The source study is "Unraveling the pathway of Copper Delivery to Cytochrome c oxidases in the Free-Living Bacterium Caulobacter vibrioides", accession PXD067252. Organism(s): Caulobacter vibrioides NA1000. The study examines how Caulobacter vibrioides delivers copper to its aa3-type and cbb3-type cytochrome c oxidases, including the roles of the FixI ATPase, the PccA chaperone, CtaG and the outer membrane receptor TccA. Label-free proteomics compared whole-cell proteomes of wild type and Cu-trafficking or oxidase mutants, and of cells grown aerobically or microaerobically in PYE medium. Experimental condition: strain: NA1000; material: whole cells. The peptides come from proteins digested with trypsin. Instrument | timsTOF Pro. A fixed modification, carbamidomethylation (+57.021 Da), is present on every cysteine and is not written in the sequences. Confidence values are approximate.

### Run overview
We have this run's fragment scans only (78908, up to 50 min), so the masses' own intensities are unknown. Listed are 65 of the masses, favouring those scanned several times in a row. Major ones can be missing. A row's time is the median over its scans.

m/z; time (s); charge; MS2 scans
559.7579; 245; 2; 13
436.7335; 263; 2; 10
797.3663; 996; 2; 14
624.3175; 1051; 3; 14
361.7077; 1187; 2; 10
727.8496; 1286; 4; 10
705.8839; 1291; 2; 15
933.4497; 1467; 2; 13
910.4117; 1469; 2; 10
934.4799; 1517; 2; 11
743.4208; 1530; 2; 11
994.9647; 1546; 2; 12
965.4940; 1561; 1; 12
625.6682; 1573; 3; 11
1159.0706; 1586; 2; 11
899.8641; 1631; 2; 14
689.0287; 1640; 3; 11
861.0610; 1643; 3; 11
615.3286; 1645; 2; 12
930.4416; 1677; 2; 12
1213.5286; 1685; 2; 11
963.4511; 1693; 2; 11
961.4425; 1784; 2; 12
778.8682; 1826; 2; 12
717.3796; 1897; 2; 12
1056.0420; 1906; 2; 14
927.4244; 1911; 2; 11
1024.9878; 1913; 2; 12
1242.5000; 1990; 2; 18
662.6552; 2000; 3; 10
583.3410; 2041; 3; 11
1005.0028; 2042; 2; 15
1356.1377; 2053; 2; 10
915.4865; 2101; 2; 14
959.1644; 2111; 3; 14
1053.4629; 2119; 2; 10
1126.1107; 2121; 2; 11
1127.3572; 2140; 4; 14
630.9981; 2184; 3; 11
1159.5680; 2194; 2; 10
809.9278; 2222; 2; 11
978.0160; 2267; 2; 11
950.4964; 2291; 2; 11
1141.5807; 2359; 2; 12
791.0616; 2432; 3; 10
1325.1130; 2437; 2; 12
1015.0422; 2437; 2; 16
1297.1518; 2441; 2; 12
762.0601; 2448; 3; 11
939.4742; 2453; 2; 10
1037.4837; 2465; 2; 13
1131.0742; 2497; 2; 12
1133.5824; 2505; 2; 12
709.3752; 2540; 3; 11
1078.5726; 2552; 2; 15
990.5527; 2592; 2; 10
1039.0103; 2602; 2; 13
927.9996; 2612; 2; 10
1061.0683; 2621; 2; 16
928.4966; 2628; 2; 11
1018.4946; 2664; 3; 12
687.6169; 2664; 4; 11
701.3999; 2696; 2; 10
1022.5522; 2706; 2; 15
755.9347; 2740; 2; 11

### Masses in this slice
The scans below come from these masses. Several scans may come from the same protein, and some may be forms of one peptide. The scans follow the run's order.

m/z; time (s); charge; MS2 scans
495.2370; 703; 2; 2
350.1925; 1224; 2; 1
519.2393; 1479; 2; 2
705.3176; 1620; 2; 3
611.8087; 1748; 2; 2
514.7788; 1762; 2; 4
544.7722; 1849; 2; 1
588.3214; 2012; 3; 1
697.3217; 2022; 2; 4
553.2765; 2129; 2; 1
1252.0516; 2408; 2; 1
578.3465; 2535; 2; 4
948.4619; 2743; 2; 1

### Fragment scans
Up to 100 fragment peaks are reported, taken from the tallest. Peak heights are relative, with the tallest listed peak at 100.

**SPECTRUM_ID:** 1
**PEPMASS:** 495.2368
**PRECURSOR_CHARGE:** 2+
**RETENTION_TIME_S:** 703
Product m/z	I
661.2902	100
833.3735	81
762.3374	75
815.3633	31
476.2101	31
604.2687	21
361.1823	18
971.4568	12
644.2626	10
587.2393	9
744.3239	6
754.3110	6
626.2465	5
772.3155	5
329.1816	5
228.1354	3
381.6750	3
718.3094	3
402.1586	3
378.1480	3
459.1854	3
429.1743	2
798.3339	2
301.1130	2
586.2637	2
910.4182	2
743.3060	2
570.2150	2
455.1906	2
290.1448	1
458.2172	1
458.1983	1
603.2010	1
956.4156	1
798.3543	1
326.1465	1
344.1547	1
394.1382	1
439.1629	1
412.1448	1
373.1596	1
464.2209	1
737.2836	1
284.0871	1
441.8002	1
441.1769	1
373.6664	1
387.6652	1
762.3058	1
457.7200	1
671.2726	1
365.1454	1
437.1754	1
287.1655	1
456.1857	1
Fragment annotation: 290.1448 [y2]; 361.1823 [y3]; 476.2101 [y4]; 604.2687 [y5]; 661.2902 [y6]; 762.3374 [y7]; 381.6750 [y7++]; 833.3735 [y8]; 228.1354 [b3]; 329.1816 [b4]; 344.1547 [y3-NH3]; 458.1983 [y4-H2O]; 459.1854 [y4-NH3]; 586.2637 [y5-H2O]; 587.2393 [y5-NH3]; 644.2626 [y6-NH3]; 744.3239 [y7-H2O]; 373.1596 [y7-NH3++]; 457.7200 [y9-H2O++]; 458.2172 [y9-NH3++]; 798.3339 [b9-NH3]; 301.1130 [internal-GQD]; 402.1586 [internal-TGQD]
Top candidate: GVATGQDADR
Assignment confidence: 99%
Source protein: Sodium bicarbonate cotransporter (CCNA_03624, A0A0H3CCP4)

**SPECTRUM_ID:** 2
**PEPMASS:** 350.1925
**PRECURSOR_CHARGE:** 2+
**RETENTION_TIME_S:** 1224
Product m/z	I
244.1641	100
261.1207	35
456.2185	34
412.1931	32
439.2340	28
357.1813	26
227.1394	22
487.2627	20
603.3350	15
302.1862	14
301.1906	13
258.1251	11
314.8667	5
Fragment annotation: 244.1641 [y2]; 301.1906 [y3]; 456.2185 [b5]; 227.1394 [y2-NH3]
Top candidate: QQAAGPK
Assignment confidence: 90%
Source protein: Beta-lactamase, type II (CCNA_02223, A0A0H3C8I8)

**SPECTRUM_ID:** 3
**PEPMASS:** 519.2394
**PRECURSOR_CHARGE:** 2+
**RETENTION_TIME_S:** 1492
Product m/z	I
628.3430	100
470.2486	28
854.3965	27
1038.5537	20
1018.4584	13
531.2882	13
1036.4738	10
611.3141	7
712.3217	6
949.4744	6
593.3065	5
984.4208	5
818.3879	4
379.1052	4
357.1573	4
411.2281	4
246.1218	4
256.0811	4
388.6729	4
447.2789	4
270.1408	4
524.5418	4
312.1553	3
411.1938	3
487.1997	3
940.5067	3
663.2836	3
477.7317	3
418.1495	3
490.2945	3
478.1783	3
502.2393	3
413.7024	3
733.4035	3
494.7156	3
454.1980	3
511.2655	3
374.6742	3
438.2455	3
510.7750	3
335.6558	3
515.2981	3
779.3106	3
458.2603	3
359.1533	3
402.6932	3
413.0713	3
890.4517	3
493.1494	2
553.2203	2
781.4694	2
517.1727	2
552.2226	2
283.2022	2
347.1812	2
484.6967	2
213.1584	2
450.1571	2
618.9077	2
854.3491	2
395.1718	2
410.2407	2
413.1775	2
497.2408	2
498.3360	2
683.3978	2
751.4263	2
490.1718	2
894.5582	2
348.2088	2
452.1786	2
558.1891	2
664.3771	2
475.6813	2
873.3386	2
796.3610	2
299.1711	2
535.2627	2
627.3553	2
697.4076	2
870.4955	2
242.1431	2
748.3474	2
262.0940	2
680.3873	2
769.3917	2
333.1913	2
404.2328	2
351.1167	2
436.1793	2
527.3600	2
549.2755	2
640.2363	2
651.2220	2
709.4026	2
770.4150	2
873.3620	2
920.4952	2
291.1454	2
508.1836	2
Fragment annotation: none made
Top candidate: unknown

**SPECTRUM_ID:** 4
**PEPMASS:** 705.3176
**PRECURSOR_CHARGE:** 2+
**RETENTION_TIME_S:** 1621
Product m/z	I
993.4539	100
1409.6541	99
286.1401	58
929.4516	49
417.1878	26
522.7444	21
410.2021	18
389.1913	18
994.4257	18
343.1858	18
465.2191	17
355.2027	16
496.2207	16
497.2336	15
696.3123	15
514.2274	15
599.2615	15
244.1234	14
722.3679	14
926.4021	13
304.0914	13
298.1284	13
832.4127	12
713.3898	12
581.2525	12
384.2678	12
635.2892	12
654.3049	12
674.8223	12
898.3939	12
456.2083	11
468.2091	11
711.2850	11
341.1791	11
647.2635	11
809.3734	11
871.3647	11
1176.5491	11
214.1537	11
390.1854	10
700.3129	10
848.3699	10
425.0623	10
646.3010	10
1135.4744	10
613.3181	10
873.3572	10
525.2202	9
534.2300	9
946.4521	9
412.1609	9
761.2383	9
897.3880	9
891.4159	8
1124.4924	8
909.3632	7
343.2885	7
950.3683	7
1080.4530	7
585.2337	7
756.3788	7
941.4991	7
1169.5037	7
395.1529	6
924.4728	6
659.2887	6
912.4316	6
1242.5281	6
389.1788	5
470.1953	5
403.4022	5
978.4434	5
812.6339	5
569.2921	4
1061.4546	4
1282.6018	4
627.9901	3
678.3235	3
Fragment annotation: 581.2525 [y5]; 809.3734 [y7]; 993.4539 [y9]; 497.2336 [y9++]; 1124.4924 [y10]; 286.1401 [b3]; 417.1878 [b4]; 514.2274 [b5]; 646.3010 [y6-CH4SO]; 929.4516 [y9-CH4SO]; 496.2207 [b5-H2O]; 898.3939 [b9-H2O]; 696.3123 [parent-H2O++]
Top candidate: LGDMPSVESM[Oxidation]AEK
Assignment confidence: 90%
Source protein: Uroporphyrinogen decarboxylase (hemE, B8GW41)

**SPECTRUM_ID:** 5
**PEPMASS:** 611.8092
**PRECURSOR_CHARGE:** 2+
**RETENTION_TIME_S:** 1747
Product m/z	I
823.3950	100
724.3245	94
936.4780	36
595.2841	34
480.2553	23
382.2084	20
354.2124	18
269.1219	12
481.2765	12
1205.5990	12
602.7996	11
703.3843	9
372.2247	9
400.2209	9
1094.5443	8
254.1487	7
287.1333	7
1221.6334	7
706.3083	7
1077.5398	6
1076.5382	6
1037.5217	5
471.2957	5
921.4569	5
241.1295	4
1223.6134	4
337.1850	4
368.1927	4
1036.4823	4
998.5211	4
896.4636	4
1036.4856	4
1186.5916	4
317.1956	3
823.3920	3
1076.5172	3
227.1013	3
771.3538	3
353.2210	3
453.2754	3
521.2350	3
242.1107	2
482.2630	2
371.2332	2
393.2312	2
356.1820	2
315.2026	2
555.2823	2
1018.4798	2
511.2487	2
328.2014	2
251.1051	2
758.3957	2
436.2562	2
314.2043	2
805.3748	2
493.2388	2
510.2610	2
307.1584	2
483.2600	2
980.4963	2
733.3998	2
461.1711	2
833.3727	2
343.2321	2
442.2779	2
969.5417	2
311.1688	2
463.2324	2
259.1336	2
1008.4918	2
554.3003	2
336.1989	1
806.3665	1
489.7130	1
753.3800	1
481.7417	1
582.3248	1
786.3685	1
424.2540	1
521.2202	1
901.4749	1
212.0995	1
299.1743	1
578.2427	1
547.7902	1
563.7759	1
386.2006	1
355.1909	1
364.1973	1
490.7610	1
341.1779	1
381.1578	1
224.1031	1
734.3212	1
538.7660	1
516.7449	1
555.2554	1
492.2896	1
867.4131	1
Fragment annotation: 317.1956 [y3]; 480.2553 [y4]; 595.2841 [y5]; 724.3245 [y6]; 823.3950 [y7]; 936.4780 [y8]; 1037.5217 [y9]; 1094.5443 [y10]; 287.1333 [b4]; 400.2209 [b5]; 463.2324 [y4-NH3]; 706.3083 [y6-H2O]; 805.3748 [y7-H2O]; 806.3665 [y7-NH3]; 510.2610 [y9-H2O++]; 1076.5382 [y10-H2O]; 538.7660 [y10-H2O++]; 269.1219 [b4-H2O]; 382.2084 [b5-H2O]; 481.2765 [b6-H2O]; 372.2247 [a5]; 602.7996 [parent-H2O++]; 314.2043 [internal-TLV]; 1077.5398 [y10-H2O isotope]
Top candidate: GAGTLVEDYAAR
Assignment confidence: 99%
Source protein: Uroporphyrinogen decarboxylase (hemE, B8GW41)

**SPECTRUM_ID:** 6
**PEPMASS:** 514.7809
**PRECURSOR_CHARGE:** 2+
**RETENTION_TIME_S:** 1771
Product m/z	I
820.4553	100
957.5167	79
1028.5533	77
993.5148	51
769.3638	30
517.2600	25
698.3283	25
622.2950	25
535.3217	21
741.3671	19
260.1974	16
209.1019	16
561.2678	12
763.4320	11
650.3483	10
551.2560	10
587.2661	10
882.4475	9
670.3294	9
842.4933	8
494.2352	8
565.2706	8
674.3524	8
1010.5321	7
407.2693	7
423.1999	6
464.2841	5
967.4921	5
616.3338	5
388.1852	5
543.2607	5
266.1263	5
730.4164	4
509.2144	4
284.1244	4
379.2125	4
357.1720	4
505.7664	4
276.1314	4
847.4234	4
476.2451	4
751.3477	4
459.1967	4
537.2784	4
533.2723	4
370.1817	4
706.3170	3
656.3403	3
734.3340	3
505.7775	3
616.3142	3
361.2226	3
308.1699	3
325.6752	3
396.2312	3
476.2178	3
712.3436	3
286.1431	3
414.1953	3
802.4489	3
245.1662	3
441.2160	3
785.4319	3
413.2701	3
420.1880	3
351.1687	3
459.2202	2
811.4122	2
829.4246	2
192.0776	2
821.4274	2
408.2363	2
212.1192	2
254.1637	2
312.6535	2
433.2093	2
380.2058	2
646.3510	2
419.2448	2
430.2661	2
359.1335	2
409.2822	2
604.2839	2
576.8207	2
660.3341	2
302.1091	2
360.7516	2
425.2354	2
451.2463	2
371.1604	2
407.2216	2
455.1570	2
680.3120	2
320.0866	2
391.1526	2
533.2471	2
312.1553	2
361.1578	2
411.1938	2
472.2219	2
Fragment annotation: 260.1974 [y2]; 407.2693 [y3]; 464.2841 [y4]; 535.3217 [y5]; 650.3483 [y6]; 325.6752 [y6++]; 763.4320 [y7]; 820.4553 [y8]; 957.5167 [y9]; 209.1019 [b2]; 266.1263 [b3]; 379.2125 [b4]; 494.2352 [b5]; 565.2706 [b6]; 622.2950 [b7]; 769.3638 [b8]; 882.4475 [b9]; 802.4489 [y8-H2O]; 476.2178 [b5-H2O]; 604.2839 [b7-H2O]; 751.3477 [b8-H2O]; 537.2784 [a6]; 741.3671 [a8]; 505.7775 [parent-H2O++]; 1028.5533 [parent]; 276.1314 [internal-AGF]; 308.1699 [internal-HGL]; 423.1999 [internal-HGLD]
Top candidate: AHGLDAGFLK
Assignment confidence: 99%
Source protein: Sodium bicarbonate cotransporter (CCNA_03624, A0A0H3CCP4)

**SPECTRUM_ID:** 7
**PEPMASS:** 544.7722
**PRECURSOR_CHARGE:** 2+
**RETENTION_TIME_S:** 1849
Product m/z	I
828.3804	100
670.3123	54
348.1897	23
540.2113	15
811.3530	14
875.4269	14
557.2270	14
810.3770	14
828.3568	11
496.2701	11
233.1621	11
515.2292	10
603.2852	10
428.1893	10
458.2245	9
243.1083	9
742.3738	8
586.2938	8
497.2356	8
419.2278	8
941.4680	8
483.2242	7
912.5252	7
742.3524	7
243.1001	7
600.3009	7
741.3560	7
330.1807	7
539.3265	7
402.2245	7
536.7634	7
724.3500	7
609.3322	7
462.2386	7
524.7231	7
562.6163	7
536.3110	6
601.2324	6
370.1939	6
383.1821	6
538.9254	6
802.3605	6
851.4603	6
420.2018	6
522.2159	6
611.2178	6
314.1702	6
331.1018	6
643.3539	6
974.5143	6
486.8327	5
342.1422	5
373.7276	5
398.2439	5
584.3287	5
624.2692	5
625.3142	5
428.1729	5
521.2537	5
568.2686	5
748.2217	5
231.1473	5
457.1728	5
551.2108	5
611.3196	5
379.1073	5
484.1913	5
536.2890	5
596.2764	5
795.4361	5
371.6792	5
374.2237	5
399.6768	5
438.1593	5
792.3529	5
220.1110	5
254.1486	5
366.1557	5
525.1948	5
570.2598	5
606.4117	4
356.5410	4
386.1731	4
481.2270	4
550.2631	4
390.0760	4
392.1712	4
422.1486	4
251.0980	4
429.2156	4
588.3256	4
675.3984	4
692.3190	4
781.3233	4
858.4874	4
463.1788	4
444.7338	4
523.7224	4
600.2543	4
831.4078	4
Fragment annotation: 243.1083 [y2]; 428.1893 [y4]; 557.2270 [y5]; 670.3123 [y6]; 741.3560 [y7]; 828.3804 [y8]; 941.4680 [y9]; 348.1897 [b3]; 419.2278 [b4]; 540.2113 [y5-NH3]; 810.3770 [y8-H2O]; 811.3530 [y8-NH3]; 462.2386 [y9-H2O++]; 330.1807 [b3-H2O]; 643.3539 [b6-H2O]; 233.1621 [a2]; 314.1702 [internal-ALE]
Top candidate: FLSALEGQSH
Assignment confidence: 99%
Source protein: Uroporphyrinogen decarboxylase (hemE, B8GW41)

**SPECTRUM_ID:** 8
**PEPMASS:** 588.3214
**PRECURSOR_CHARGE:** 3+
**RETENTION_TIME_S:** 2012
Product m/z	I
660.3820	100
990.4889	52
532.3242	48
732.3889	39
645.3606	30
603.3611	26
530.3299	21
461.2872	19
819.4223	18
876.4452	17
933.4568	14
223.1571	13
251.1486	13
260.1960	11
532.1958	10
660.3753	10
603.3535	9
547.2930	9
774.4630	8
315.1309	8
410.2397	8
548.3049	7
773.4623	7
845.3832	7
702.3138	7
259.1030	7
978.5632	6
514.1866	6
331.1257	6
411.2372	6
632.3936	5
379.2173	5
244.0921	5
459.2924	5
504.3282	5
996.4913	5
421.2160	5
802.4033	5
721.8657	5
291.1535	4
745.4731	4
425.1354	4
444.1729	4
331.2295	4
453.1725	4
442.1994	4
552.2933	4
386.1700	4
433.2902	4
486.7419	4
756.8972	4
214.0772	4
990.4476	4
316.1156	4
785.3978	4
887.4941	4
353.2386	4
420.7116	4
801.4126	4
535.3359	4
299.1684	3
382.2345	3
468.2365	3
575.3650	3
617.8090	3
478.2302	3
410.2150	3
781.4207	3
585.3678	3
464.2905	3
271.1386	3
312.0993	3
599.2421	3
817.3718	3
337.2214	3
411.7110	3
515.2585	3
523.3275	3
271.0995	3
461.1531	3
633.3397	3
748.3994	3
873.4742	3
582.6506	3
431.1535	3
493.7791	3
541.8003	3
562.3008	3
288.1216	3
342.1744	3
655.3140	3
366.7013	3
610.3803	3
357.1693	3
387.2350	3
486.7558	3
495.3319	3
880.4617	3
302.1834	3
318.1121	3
Fragment annotation: 260.1960 [y2]; 331.2295 [y3]; 459.2924 [y5]; 530.3299 [y6]; 645.3606 [y7]; 732.3889 [y8]; 366.7013 [y8++]; 819.4223 [y9]; 410.2150 [y9++]; 876.4452 [y10]; 933.4568 [y11]; 990.4889 [y12]; 552.2933 [y13++]; 756.8972 [y18++]; 251.1486 [b2]; 461.2872 [b4]; 532.3242 [b5]; 603.3611 [b6]; 302.1834 [b6++]; 660.3820 [b7]; 773.4623 [b8]; 387.2350 [b8++]; 887.4941 [b10]; 801.4126 [y9-H2O]; 802.4033 [y9-NH3]; 486.7419 [y12-H2O++]; 748.3994 [y18-NH3++]; 223.1571 [a2]; 433.2902 [a4]; 504.3282 [a5]; 575.3650 [a6]; 745.4731 [a8]; 582.6506 [parent-NH3+++]; 244.0921 [internal-DAG]; 259.1030 [internal-GGGS]; 271.1386 [internal-AGAA]; 315.1309 [internal-DAGA]; 331.1257 [internal-SDAG]; 410.2397 [internal-PIAAG]; 523.3275 [internal-PIAAGL]
Top candidate: HLPIAAGLGGGSSDAGAALK
Assignment confidence: 99%
Source protein: 4-diphosphocytidyl-2-C-methyl-D-erythritol kinase (ispE, B8H510)

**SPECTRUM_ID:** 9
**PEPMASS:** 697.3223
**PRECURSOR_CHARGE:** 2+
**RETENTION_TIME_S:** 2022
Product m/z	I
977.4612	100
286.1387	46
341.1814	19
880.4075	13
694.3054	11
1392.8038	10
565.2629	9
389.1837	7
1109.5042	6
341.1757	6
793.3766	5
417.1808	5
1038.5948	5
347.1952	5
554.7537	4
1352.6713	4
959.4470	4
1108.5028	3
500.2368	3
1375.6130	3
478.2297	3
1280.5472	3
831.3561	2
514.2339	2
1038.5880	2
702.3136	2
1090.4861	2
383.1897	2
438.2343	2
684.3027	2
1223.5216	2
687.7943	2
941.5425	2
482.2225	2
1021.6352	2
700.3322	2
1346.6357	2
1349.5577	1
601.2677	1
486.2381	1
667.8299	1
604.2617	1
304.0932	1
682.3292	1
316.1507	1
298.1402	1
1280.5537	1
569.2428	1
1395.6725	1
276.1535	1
Relative to scan 4, the neutral mass is about 15.99 Da lighter. Recurring here: scan 4's b3, b4 and b5. Shifted by that mass: that scan's y5 to 565.2629, y7 to 793.3766, y9 to 977.4612, y10 to 1108.5028.
Fragment annotation: 276.1535 [y2]; 347.1952 [y3]; 478.2297 [y4]; 565.2629 [y5]; 694.3054 [y6]; 793.3766 [y7]; 880.4075 [y8]; 977.4612 [y9]; 1108.5028 [y10]; 554.7537 [y10++]; 1223.5216 [y11]; 1280.5472 [y12]; 286.1387 [b3]; 417.1808 [b4]; 514.2339 [b5]; 601.2677 [b6]; 700.3322 [b7]; 959.4470 [y9-H2O]; 1090.4861 [y10-H2O]; 682.3292 [b7-H2O]; 389.1837 [a4]; 486.2381 [a5]; 298.1402 [internal-SVE-H2O]; 304.0932 [internal-GDM]; 316.1507 [internal-SVE]; 500.2368 [internal-PSVES]
Top candidate: LGDMPSVESMAEK
Assignment confidence: 99%
Source protein: Uroporphyrinogen decarboxylase (hemE, B8GW41)

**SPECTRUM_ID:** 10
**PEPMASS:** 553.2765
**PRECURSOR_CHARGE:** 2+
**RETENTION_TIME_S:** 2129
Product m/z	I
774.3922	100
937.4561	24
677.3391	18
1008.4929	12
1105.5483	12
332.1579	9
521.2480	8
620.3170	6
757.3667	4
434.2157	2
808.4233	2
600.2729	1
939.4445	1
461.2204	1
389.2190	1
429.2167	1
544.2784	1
Fragment annotation: 774.3922 [y7]; 461.2204 [y8++]; 332.1579 [b3]; 757.3667 [y7-NH3]; 429.2167 [y8-CH4SO++]; 544.2784 [parent-H2O++]; 1105.5483 [parent]
Top candidate: ALM[Oxidation]AEGRGER
Assignment confidence: 60%
Source protein: a variant or close relative of 4-diphosphocytidyl-2-C-methyl-D-erythritol kinase (ispE, B8H510), if the peptide is right

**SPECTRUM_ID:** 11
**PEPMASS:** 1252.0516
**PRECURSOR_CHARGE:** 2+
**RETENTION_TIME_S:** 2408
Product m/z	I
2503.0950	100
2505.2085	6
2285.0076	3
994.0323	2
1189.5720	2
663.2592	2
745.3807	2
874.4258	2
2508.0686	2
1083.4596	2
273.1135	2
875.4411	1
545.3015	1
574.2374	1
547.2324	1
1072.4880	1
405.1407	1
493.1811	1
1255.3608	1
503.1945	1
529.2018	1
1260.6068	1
Fragment annotation: 545.3015 [y5]; 745.3807 [y7]; 874.4258 [y8]; 1189.5720 [y11]; 1260.6068 [y12]; 2285.0076 [y22]; 1083.4596 [b11]; 574.2374 [b7-H2O]; 2503.0950 [parent]
Top candidate: MSGSGATCFALCASDIEAEGLAER
Assignment confidence: 90%
Source protein: 4-diphosphocytidyl-2-C-methyl-D-erythritol kinase (ispE, B8H510)

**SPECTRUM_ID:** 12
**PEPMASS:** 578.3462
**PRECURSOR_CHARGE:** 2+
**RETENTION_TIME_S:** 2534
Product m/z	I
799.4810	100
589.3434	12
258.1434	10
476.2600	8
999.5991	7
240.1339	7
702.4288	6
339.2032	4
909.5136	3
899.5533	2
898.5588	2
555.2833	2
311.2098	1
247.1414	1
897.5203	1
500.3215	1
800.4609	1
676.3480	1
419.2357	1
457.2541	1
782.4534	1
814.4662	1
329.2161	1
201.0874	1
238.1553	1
Fragment annotation: 419.2357 [y3]; 476.2600 [y4]; 589.3434 [y5]; 702.4288 [y6]; 799.4810 [y7]; 898.5588 [y8]; 999.5991 [y9]; 258.1434 [b3]; 782.4534 [y7-NH3]; 240.1339 [b3-H2O]; 339.2032 [b4-H2O]
Top candidate: GVTVPIIGFPR
Assignment confidence: 99%
Source protein: Uroporphyrinogen decarboxylase (hemE, B8GW41)

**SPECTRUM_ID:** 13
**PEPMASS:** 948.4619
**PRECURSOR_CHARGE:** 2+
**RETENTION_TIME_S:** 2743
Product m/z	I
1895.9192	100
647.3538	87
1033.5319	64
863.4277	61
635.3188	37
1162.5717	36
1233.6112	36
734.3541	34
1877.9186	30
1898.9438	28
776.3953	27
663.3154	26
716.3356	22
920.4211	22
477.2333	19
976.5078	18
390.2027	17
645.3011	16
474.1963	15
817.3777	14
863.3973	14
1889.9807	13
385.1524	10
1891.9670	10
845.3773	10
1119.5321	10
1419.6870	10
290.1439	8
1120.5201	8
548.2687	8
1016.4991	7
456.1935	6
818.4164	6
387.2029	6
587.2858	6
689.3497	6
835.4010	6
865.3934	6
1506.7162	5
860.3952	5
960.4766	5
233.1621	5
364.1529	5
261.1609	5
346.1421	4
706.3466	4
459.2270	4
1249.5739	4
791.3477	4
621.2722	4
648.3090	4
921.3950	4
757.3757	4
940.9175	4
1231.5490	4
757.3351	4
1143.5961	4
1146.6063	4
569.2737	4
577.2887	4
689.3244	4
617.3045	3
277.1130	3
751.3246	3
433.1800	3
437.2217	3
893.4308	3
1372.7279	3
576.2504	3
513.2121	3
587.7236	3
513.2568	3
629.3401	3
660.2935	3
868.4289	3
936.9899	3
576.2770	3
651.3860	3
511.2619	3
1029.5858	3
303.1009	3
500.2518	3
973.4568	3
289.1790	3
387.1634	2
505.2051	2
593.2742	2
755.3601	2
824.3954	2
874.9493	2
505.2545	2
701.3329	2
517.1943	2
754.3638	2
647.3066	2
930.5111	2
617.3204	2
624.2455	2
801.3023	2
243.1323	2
Fragment annotation: 290.1439 [y2]; 437.2217 [y3]; 647.3538 [y5]; 776.3953 [y6]; 863.4277 [y7]; 976.5078 [y8]; 1033.5319 [y9]; 1162.5717 [y10]; 1233.6112 [y11]; 617.3045 [y11++]; 1419.6870 [y12]; 1506.7162 [y13]; 261.1609 [b2]; 390.2027 [b3]; 477.2333 [b4]; 663.3154 [b5]; 734.3541 [b6]; 863.3973 [b7]; 920.4211 [b8]; 1120.5201 [b10]; 1249.5739 [b11]; 629.3401 [y5-H2O]; 1016.4991 [y9-NH3]; 701.3329 [y12-H2O++]; 459.2270 [b4-H2O]; 645.3011 [b5-H2O]; 716.3356 [b6-H2O]; 845.3773 [b7-H2O]; 1231.5490 [b11-H2O]; 233.1621 [a2]; 635.3188 [a5]; 835.4010 [a7]; 1895.9192 [parent]; 346.1421 [internal-FES-H2O]; 364.1529 [internal-FES]; 387.1634 [internal-WAE]; 474.1963 [internal-ESWA]
Top candidate: LFESWAEGLSEPLFDR
Assignment confidence: 99%
Source protein: Uroporphyrinogen decarboxylase (hemE, B8GW41)

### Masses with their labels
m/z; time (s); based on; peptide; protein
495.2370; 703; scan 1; GVATGQDADR; Sodium bicarbonate cotransporter (A0A0H3CCP4)
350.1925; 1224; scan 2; QQAAGPK; Beta-lactamase, type II (A0A0H3C8I8)
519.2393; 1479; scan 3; unknown; -
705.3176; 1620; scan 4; LGDMPSVESM[Oxidation]AEK; hemE
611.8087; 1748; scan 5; GAGTLVEDYAAR; hemE
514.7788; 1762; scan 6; AHGLDAGFLK; Sodium bicarbonate cotransporter (A0A0H3CCP4)
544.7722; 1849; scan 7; FLSALEGQSH; hemE
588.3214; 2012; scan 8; HLPIAAGLGGGSSDAGAALK; ispE
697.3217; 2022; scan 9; LGDMPSVESMAEK; hemE
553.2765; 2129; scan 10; ALM[Oxidation]AEGRGER (uncertain); a variant or close relative of ispE, if the peptide is right
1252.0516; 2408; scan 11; MSGSGATCFALCASDIEAEGLAER; ispE
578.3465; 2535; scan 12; GVTVPIIGFPR; hemE
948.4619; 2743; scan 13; LFESWAEGLSEPLFDR; hemE

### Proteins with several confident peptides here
- Scans 1 and 6: 2 peptides of Sodium bicarbonate cotransporter (CCNA_03624, A0A0H3CCP4). These scans cover residues 66-75 and 163-172 of its 336 residues.
- Scans 4, 5, 7, 9, 12 and 13: 5 peptides of Uroporphyrinogen decarboxylase (hemE, B8GW41). These scans cover residues 14-23, 104-116, 208-223 and 240-262 of its 351 residues.
- Scans 8 and 11: 2 peptides of 4-diphosphocytidyl-2-C-methyl-D-erythritol kinase (ispE, B8H510). These scans cover residues 94-113 and 251-274 of its 290 residues. Scan 10 may belong here too.